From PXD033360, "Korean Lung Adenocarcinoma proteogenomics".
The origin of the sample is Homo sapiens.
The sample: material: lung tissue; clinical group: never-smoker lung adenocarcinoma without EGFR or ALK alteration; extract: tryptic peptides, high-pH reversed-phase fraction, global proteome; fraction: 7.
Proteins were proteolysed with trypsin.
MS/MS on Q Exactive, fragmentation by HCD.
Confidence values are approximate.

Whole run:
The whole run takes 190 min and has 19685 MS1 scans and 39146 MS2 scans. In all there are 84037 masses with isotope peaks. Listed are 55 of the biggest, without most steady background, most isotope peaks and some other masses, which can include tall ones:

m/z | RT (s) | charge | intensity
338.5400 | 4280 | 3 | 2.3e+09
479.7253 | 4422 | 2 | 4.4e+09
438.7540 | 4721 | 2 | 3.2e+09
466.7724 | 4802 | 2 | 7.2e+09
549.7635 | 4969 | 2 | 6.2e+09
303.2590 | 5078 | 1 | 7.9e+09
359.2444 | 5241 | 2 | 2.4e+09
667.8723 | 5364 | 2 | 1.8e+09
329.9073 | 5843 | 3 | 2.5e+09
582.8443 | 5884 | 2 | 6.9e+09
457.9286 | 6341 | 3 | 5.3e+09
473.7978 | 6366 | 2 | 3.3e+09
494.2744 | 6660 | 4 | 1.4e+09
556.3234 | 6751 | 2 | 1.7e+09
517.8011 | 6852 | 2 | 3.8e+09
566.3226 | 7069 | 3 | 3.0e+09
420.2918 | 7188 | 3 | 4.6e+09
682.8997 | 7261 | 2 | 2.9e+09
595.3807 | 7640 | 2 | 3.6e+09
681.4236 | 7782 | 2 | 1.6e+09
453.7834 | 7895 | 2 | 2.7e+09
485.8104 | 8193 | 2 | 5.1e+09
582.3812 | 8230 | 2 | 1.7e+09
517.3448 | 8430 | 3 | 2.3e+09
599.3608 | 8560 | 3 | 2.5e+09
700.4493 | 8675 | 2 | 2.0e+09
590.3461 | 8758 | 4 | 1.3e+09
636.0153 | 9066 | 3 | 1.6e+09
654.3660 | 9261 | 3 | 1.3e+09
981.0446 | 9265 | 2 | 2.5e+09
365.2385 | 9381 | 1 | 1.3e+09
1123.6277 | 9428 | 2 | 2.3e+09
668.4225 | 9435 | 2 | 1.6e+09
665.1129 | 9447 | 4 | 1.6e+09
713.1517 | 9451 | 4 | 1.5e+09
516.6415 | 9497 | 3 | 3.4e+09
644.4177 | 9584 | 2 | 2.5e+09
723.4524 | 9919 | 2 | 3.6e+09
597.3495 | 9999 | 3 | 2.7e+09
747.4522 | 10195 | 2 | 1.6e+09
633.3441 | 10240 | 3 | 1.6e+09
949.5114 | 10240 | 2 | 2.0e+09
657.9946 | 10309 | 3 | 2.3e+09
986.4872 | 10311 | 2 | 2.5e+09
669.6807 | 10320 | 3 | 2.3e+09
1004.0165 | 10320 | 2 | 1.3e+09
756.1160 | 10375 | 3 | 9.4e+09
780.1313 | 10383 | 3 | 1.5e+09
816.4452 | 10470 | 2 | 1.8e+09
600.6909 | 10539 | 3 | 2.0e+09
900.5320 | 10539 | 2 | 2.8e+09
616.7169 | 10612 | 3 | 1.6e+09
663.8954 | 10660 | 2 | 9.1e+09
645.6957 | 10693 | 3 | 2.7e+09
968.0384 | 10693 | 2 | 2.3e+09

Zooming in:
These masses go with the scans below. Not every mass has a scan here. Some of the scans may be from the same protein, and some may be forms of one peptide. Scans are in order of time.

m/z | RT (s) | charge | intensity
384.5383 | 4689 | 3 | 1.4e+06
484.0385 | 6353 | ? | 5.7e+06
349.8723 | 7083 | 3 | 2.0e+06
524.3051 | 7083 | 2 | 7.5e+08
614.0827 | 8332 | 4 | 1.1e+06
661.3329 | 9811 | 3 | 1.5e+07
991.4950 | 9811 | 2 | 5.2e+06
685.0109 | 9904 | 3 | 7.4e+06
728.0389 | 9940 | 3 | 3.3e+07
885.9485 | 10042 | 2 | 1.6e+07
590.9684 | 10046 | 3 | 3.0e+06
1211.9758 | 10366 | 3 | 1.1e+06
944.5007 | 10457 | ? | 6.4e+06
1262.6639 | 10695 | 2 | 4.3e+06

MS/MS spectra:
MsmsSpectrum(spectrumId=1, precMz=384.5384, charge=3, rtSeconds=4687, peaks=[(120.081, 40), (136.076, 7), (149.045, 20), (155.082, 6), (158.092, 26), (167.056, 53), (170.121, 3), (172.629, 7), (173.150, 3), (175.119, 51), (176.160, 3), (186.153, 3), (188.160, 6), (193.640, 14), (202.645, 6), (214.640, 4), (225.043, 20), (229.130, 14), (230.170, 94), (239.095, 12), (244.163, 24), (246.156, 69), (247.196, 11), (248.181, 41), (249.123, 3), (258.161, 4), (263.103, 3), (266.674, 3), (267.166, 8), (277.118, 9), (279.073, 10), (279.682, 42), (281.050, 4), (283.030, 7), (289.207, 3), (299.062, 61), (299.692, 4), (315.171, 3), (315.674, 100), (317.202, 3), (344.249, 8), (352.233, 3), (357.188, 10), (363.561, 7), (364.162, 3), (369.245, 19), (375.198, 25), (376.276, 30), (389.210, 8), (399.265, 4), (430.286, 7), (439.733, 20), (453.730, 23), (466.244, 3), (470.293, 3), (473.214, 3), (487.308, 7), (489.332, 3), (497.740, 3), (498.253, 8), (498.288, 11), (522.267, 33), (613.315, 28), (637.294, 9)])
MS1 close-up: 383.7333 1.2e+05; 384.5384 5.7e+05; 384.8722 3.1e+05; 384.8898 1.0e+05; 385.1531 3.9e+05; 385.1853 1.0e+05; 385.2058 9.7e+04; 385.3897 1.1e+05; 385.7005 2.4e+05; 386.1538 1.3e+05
Putative IDs:
1. (tmt)-REDFEAR [confident]
Peak assignments:
imm(F) 120.081
y1-NH3 158.092
y1 175.119
b1++ 193.640
y2-NH3 229.130
tag ion 230.170
y2 246.156
internal FE-CO 249.123
b2++ 258.161
internal DF 263.103
internal FE 277.118
b3++ 315.674
y3-H2O 357.188
y3 375.198
b4++ 389.210
b5++ 453.730
b2-NH3 498.288
y4 522.267
b3-NH3 613.315
y5 637.294

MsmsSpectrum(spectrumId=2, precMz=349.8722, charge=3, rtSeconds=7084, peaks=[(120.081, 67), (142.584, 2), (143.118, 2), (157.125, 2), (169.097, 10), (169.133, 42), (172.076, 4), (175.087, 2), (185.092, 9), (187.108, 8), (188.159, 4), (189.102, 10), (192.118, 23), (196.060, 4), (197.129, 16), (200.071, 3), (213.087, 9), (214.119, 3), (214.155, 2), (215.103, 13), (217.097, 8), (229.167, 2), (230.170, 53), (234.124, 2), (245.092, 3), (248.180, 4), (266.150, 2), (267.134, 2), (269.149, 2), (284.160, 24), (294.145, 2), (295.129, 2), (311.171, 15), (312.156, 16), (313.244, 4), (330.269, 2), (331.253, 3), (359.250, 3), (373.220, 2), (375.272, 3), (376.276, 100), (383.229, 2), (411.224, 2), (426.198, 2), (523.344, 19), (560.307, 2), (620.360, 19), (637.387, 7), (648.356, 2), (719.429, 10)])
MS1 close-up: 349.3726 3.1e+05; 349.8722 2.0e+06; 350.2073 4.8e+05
Putative IDs:
1. VDPVNFK(tmt) [confident]
Peak assignments:
imm(F) 120.081
internal PV-CO 169.133
internal DP-CO 185.092
a2 187.108
internal PV 197.129
internal DP 213.087
internal VN 214.119
b2 215.103
tag ion 230.170
a3 284.160
b3-H2O 294.145
internal PVN 311.171
b3 312.156
y1-NH3 359.250
y1 376.276
a4 383.229
b4 411.224
internal DPVN 426.198
y2 523.344
y3-NH3 620.360
y3 637.387
y4-NH3 719.429

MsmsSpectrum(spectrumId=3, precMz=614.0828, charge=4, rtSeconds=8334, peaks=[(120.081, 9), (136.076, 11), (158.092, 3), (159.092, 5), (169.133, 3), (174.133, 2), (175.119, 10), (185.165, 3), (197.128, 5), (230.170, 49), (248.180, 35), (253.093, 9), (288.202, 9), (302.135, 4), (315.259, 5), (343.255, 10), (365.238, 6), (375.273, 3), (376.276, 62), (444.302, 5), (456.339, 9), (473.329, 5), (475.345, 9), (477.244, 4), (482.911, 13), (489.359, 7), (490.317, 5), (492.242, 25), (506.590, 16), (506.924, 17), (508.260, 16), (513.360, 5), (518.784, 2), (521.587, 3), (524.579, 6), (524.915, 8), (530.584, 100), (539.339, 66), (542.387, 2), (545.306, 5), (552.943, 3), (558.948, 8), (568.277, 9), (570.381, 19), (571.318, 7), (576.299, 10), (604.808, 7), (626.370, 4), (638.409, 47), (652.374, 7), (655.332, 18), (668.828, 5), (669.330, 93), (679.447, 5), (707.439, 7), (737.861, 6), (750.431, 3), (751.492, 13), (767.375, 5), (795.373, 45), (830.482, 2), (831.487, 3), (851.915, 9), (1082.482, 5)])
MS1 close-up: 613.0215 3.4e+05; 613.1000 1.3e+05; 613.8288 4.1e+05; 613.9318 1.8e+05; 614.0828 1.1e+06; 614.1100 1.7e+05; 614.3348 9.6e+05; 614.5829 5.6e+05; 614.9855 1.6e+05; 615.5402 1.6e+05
Putative IDs:
1. (tmt)-YDGTTLRDGEHDLIVYK(tmt) [confident]
Peak assignments:
imm(Y) 136.076
tag ion 230.170
internal HD 253.093
a1 365.238
y1 376.276
b11+++ 492.242
b2 508.260
b7++ 518.784
b12+++ 530.584
y2 539.339
b13+++ 568.277
b8++ 576.299
b9++ 604.808
y3 638.409
b10++ 669.330
b11++ 737.861
y4 751.492
b5 767.375
b12++ 795.373
b13++ 851.915

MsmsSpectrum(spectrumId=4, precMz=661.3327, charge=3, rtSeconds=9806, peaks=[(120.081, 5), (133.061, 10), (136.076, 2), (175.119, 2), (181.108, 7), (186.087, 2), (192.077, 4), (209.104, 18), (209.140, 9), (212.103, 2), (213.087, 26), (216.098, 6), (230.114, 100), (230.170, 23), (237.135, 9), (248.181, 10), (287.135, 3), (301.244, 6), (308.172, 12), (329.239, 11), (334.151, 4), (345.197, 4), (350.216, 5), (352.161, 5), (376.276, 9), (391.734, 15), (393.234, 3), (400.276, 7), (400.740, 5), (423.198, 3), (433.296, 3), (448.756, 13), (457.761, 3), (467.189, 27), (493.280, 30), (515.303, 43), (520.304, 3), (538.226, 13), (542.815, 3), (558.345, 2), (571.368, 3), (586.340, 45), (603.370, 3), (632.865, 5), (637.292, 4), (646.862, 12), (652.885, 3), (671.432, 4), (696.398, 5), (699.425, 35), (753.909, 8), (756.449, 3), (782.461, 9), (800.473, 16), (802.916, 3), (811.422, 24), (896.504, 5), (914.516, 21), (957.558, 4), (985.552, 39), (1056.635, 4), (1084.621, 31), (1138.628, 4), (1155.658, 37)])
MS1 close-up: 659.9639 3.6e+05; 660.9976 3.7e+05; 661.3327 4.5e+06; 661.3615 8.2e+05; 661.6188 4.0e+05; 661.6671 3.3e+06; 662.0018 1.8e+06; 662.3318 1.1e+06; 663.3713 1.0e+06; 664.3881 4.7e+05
Putative IDs:
1. (tmt)-VADALTNAVAHVDDMPN [confident]
Peak assignments:
y1 133.061
internal AH-CO 181.108
internal NA 186.087
internal AH 209.104
internal HV-CO 209.140
y2-H2O 212.103
y2-NH3 213.087
internal TN 216.098
y2 230.114
tag ion 230.170
internal HV 237.135
internal TNA 287.135
a1 301.244
internal VAH 308.172
b1 329.239
internal HVD 352.161
b2 400.276
internal AHVD 423.198
internal HVDD 467.189
b3 515.303
a4 558.345
b4 586.340
b11++ 646.862
a5 671.432
b12++ 696.398
b5 699.425
b13++ 753.909
b6-H2O 782.461
b6 800.473
b14-NH3++ 802.916
b14++ 811.422
b7-H2O 896.504
b7 914.516
a8 957.558
b8 985.552
b9 1084.621
b10-NH3 1138.628
b10 1155.658

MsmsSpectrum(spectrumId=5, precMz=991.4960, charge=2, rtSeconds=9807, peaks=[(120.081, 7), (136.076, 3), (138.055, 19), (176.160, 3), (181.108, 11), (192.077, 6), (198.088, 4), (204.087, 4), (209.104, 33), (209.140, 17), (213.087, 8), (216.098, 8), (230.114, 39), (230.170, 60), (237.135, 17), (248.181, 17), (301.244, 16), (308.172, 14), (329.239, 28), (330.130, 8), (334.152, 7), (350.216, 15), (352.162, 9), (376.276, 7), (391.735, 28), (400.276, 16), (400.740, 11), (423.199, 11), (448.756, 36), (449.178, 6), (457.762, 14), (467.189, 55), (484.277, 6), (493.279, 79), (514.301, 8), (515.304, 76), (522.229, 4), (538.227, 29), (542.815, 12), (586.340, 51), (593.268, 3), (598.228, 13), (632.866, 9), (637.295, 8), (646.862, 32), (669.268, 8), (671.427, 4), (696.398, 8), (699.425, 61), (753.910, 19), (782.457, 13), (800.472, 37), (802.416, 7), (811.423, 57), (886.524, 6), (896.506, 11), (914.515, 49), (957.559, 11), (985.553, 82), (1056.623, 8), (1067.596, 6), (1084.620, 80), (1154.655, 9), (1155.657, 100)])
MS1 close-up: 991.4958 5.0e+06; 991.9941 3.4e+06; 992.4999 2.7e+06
The same neutral mass as scan 4, at another charge and at about the same time. Recurring here: scan 4's b8, b9, b10, b11++, b12++, b13++, b14++ and y2.
Putative IDs:
1. (tmt)-VADALTNAVAHVDDMPN [confident]
Peak assignments:
internal AH-CO 181.108
internal TN-H2O 198.088
internal AH 209.104
internal HV-CO 209.140
y2-NH3 213.087
internal TN 216.098
y2 230.114
tag ion 230.170
internal HV 237.135
a1 301.244
internal VAH 308.172
b1 329.239
internal VDD 330.130
internal HVD 352.162
b2 400.276
internal AHVD 423.199
internal HVDD 467.189
b3 515.304
b4 586.340
b11++ 646.862
a5 671.427
b12++ 696.398
b5 699.425
b13++ 753.910
b6-H2O 782.457
b6 800.472
b14-H2O++ 802.416
b14++ 811.423
a7 886.524
b7-H2O 896.506
b7 914.515
a8 957.559
b8 985.553
a9 1056.623
b9-NH3 1067.596
b9 1084.620
b10 1155.657

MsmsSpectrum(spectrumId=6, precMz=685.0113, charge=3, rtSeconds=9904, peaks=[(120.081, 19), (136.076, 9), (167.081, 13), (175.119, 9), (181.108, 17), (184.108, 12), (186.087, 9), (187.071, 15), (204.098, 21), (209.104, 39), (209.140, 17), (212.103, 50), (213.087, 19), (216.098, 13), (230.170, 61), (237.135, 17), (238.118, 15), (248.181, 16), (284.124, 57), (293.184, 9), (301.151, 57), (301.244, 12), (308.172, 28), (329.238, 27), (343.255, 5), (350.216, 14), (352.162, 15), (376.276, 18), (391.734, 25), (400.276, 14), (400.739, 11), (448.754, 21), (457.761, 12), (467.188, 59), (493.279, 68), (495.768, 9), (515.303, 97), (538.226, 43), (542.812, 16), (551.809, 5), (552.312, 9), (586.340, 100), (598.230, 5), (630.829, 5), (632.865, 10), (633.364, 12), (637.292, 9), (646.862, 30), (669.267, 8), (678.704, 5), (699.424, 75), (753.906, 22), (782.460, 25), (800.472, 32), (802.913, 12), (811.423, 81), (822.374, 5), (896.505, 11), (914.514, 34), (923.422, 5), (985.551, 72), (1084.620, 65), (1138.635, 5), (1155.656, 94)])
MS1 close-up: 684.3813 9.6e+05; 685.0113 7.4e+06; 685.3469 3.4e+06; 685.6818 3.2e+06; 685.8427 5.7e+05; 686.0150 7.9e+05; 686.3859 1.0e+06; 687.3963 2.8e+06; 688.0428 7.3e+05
Relative to scan 5, this peptide measures about 71.03 Da heavier. Recurring here: that scan's b6, b7, b8, b9, b10, b11++, b13++ and b14++. Moved by the same mass: scan 5's y2 to 301.151 (y3 here).
Putative IDs:
1. (tmt)-VADALTNAVAHVDDMPNA [confident]
Peak assignments:
internal AH-CO 181.108
internal PN-CO 184.108
y2-H2O 186.087
y2-NH3 187.071
y2 204.098
internal AH 209.104
internal HV-CO 209.140
internal PN 212.103
internal TN 216.098
tag ion 230.170
internal HV 237.135
y3-NH3 284.124
y3 301.151
a1 301.244
internal VAH 308.172
b1 329.238
internal HVD 352.162
b2 400.276
internal HVDD 467.188
b3 515.303
b4 586.340
b11++ 646.862
b5 699.424
b13++ 753.906
b6-H2O 782.460
b6 800.472
b14-NH3++ 802.913
b14++ 811.423
b7-H2O 896.505
b7 914.514
b8 985.551
b9 1084.620
b10-NH3 1138.635
b10 1155.656

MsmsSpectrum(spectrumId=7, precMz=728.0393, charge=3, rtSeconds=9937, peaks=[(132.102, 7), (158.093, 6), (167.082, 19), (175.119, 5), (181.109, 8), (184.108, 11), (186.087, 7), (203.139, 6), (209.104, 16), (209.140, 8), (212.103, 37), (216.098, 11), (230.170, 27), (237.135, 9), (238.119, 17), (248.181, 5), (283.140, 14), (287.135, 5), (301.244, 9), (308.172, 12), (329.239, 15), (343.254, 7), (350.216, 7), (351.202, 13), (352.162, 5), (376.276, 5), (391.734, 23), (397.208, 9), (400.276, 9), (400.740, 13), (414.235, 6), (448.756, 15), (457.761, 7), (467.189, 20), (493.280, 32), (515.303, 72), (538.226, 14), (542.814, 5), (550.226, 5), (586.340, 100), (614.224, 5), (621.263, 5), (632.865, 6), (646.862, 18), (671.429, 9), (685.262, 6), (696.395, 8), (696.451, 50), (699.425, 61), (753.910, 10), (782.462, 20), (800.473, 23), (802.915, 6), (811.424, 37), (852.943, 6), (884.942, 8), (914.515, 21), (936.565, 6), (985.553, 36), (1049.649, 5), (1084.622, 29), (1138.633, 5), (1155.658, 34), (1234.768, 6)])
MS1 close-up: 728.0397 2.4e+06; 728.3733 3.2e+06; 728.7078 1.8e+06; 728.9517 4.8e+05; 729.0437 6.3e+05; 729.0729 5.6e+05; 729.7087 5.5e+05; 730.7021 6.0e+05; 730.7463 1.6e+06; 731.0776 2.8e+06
Against scan 6, this peptide measures about 129.08 Da heavier. Shared peaks include scan 6's b6, b7, b8, b9, b10, b11++, b13++ and b14++.
Putative IDs:
1. (tmt)-VADALTNAVAHVDDM(ox)PNAL [confident]
Peak assignments:
y1 132.102
internal NA-CO 158.093
internal AH-CO 181.109
internal PN-CO 184.108
internal NA 186.087
y2 203.139
internal AH 209.104
internal HV-CO 209.140
internal PN 212.103
internal TN 216.098
tag ion 230.170
internal HV 237.135
internal PNA 283.140
internal TNA 287.135
a1 301.244
internal VAH 308.172
b1 329.239
internal HVD 352.162
y4-NH3 397.208
b2 400.276
y4 414.235
internal HVDD 467.189
b3 515.303
b4 586.340
b11++ 646.862
a5 671.429
b12++ 696.395
b5 699.425
b13++ 753.910
b6-H2O 782.462
b6 800.473
b14-NH3++ 802.915
b14++ 811.424
b15++ 884.942
b7 914.515
b8 985.553
b9 1084.622
b10-NH3 1138.633
b10 1155.658

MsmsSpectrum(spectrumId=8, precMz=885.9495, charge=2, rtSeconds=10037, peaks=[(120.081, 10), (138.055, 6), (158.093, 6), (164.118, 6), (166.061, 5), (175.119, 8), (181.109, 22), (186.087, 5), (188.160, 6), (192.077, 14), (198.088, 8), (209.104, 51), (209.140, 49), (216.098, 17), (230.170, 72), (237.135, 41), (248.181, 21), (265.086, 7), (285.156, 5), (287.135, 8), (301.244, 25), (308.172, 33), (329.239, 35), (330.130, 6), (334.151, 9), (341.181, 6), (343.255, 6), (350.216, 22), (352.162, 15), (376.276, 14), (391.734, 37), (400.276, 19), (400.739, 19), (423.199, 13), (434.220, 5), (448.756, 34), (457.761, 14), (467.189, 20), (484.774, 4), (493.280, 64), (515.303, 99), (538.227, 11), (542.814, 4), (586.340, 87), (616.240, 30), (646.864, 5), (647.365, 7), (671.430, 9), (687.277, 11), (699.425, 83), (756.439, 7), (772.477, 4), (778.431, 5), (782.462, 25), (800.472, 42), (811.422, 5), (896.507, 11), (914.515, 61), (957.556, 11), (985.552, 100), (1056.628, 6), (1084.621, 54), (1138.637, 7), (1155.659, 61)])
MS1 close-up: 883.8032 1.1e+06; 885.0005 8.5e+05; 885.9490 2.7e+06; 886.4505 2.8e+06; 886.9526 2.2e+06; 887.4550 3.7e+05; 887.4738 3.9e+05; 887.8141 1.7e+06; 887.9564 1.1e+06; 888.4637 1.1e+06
Relative to scan 4, this peptide measures about 211.09 Da lighter. Shared peaks include scan 4's b5, b6, b7, b8, b9, b10, b11++ and b14++.
Putative IDs:
1. (tmt)-VADALTNAVAHVDDM [confident]
Peak assignments:
internal NA-CO 158.093
internal AH-CO 181.109
internal NA 186.087
internal TN-H2O 198.088
internal AH 209.104
internal HV-CO 209.140
internal TN 216.098
tag ion 230.170
internal HV 237.135
y2 265.086
internal NAV 285.156
internal TNA 287.135
a1 301.244
internal VAH 308.172
b1 329.239
internal VDD 330.130
internal HVD 352.162
b2 400.276
internal AHVD 423.199
internal HVDD 467.189
b3 515.303
b4 586.340
y5 616.240
b11++ 646.864
b11++ isotope 647.365
a5 671.430
y6 687.277
b5 699.425
a6 772.477
b6-H2O 782.462
b6 800.472
b14++ 811.422
b7-H2O 896.507
b7 914.515
a8 957.556
b8 985.552
a9 1056.628
b9 1084.621
b10-NH3 1138.637
b10 1155.659

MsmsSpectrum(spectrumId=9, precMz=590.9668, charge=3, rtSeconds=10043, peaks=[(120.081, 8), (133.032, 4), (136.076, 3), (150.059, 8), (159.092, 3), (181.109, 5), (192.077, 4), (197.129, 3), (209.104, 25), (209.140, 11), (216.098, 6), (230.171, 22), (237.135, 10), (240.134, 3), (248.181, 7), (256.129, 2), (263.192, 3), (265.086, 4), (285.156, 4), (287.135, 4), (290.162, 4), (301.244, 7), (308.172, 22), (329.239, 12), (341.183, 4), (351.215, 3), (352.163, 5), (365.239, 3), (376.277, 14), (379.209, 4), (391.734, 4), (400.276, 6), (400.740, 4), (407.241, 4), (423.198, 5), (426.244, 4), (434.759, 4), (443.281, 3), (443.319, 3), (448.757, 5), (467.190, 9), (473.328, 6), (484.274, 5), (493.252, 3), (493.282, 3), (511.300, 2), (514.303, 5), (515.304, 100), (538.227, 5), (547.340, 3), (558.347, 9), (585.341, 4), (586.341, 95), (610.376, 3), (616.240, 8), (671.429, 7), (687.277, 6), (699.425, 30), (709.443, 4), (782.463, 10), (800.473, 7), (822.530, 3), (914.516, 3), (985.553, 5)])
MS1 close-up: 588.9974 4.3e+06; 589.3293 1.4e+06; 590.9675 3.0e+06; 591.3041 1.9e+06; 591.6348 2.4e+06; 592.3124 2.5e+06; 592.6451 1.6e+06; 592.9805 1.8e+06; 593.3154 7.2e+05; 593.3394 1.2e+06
The same neutral mass as scan 8, in a different charge state and at about the same time. The peaks in common include scan 8's b4, b5, b6, b7, b8, y2, y5 and y6.
Putative IDs:
1. (tmt)-VADALTNAVAHVDDM [confident]
Peak assignments:
y1 150.059
internal AH-CO 181.109
internal AH 209.104
internal HV-CO 209.140
internal TN 216.098
tag ion 230.171
internal HV 237.135
y2 265.086
internal NAV 285.156
internal TNA 287.135
a1 301.244
internal VAH 308.172
b1 329.239
internal HVD 352.163
internal AVAH 379.209
b2 400.276
internal VAHV 407.241
internal AHVD 423.198
internal HVDD 467.190
b3 515.304
a4 558.347
b4 586.341
y5 616.240
a5 671.429
y6 687.277
b5 699.425
b6-H2O 782.463
b6 800.473
b7 914.516
b8 985.553

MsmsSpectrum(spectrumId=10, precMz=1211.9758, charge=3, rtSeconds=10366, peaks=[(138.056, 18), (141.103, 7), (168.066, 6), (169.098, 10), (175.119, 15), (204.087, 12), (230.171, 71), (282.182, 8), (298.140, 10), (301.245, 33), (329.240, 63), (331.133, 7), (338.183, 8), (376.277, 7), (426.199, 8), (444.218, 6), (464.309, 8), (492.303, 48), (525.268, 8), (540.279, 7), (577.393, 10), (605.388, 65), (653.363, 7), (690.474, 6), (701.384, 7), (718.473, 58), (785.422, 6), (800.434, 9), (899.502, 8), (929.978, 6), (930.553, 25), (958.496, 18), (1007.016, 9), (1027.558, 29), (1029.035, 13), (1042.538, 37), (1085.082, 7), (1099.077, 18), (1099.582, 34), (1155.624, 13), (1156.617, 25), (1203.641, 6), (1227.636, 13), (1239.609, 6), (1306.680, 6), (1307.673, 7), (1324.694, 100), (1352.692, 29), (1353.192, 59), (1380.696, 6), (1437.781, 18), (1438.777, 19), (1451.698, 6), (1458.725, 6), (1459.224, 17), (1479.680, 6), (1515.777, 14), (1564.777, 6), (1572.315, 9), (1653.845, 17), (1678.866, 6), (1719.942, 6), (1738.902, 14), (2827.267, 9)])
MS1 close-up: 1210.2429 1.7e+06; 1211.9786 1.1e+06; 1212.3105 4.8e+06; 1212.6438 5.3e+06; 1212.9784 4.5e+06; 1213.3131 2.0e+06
Putative IDs:
1. (tmt)-VYLLPDGREEGAGGSAGGPALLPAEGAVFLTTYR [confident]
Peak assignments:
internal PA-CO 141.103
internal PA 169.098
y1 175.119
tag ion 230.171
internal PAL 282.182
internal PAE 298.140
a1 301.245
b1 329.240
y2 338.183
internal PAEGA 426.199
a2 464.309
b2 492.303
internal PAEGAV 525.268
y4 540.279
a3 577.393
b3 605.388
y5 653.363
a4 690.474
b10++ 701.384
b4 718.473
y6 800.434
y7 899.502
b17++ 929.978
b6 930.553
b18++ 958.496
b19++ 1007.016
y9 1027.558
b20++ 1042.538
b21++ 1099.077
b21++ isotope 1099.582
b22++ 1155.624
y11 1227.636
y12-H2O 1306.680
y12-NH3 1307.673
y12 1324.694
y28++ 1352.692
y28++ isotope 1353.192
y13 1437.781
y13 isotope 1438.777
y30++ 1458.725
y30++ isotope 1459.224

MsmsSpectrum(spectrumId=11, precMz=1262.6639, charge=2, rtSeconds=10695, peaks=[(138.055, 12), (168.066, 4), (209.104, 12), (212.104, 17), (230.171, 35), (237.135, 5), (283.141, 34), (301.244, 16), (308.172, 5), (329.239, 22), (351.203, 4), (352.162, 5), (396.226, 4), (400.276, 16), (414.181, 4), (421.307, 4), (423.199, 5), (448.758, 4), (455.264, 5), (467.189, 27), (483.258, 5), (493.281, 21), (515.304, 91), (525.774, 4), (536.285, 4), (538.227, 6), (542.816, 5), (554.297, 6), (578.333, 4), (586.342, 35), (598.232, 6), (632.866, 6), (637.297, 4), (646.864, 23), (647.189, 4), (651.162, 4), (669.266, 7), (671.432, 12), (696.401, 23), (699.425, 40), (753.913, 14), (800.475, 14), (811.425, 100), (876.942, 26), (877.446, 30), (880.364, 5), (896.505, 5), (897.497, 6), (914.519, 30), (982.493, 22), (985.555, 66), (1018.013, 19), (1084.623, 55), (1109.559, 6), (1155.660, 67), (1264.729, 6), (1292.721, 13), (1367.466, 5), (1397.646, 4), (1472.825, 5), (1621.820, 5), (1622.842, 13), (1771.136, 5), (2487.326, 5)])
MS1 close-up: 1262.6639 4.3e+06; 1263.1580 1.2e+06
Relative to scan 6, this peptide measures about 471.30 Da heavier. Shared peaks include scan 6's b6, b7, b8, b9, b10, b11++, b13++ and b14++.
Putative IDs:
1. (tmt)-VADALTNAVAHVDDMPNALSALS [fairly confident]
Peak assignments:
internal AH 209.104
internal PN 212.104
tag ion 230.171
internal HV 237.135
internal PNA 283.141
a1 301.244
internal VAH 308.172
b1 329.239
internal HVD 352.162
internal PNAL 396.226
b2 400.276
internal MPNA 414.181
internal AHVD 423.199
internal HVDD 467.189
internal PNALS 483.258
b3 515.304
internal PNALSA 554.297
b4 586.342
b11++ 646.864
a5 671.432
b12++ 696.401
b5 699.425
b13++ 753.913
b6 800.475
b14++ 811.425
b15++ 876.942
b15++ isotope 877.446
b7-H2O 896.505
b7-NH3 897.497
b7 914.519
b17++ 982.493
b8 985.555
b18++ 1018.013
b9 1084.623
b20-NH3++ 1109.559
b10 1155.660
a11 1264.729
b11 1292.721

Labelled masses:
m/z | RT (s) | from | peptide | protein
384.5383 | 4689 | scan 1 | (tmt)-REDFEAR | DOCK1 (or a close relative)
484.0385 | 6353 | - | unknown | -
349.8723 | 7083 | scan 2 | VDPVNFK(tmt) | HBA1 (or a close relative)
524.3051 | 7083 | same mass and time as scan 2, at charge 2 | VDPVNFK(tmt) | HBA1 (or a close relative)
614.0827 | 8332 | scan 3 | (tmt)-YDGTTLRDGEHDLIVYK(tmt) | DOCK1
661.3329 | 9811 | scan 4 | (tmt)-VADALTNAVAHVDDMPN | HBA1 (or a close relative)
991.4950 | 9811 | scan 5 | (tmt)-VADALTNAVAHVDDMPN | HBA1 (or a close relative)
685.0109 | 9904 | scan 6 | (tmt)-VADALTNAVAHVDDMPNA | HBA1 (or a close relative)
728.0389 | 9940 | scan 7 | (tmt)-VADALTNAVAHVDDM(ox)PNAL | HBA1 (or a close relative)
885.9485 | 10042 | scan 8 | (tmt)-VADALTNAVAHVDDM | HBA1 (or a close relative)
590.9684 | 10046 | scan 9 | (tmt)-VADALTNAVAHVDDM | HBA1 (or a close relative)
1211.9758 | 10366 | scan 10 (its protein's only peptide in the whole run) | (tmt)-VYLLPDGREEGAGGSAGGPALLPAEGAVFLTTYR | SBF1 (rests on one peptide)
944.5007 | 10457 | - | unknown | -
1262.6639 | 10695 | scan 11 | (tmt)-VADALTNAVAHVDDMPNALSALS | HBA1 (or a close relative)

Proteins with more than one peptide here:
- Scans 1 and 3: 2 peptides of Dedicator of cytokinesis protein 1 (DOCK1, Q14185). These scans cover residues 539-555 and 1367-1373 of its 1865 residues. 1 of the peptides could also come from a close relative.
- Scans 2, 4, 5, 6, 7, 8, 9 and 11: 6 peptides of Hemoglobin subunit alpha (HBA1, P69905). These scans cover residues 63-85 and 94-100 of its 142 residues. 1 of the peptides could also come from a close relative.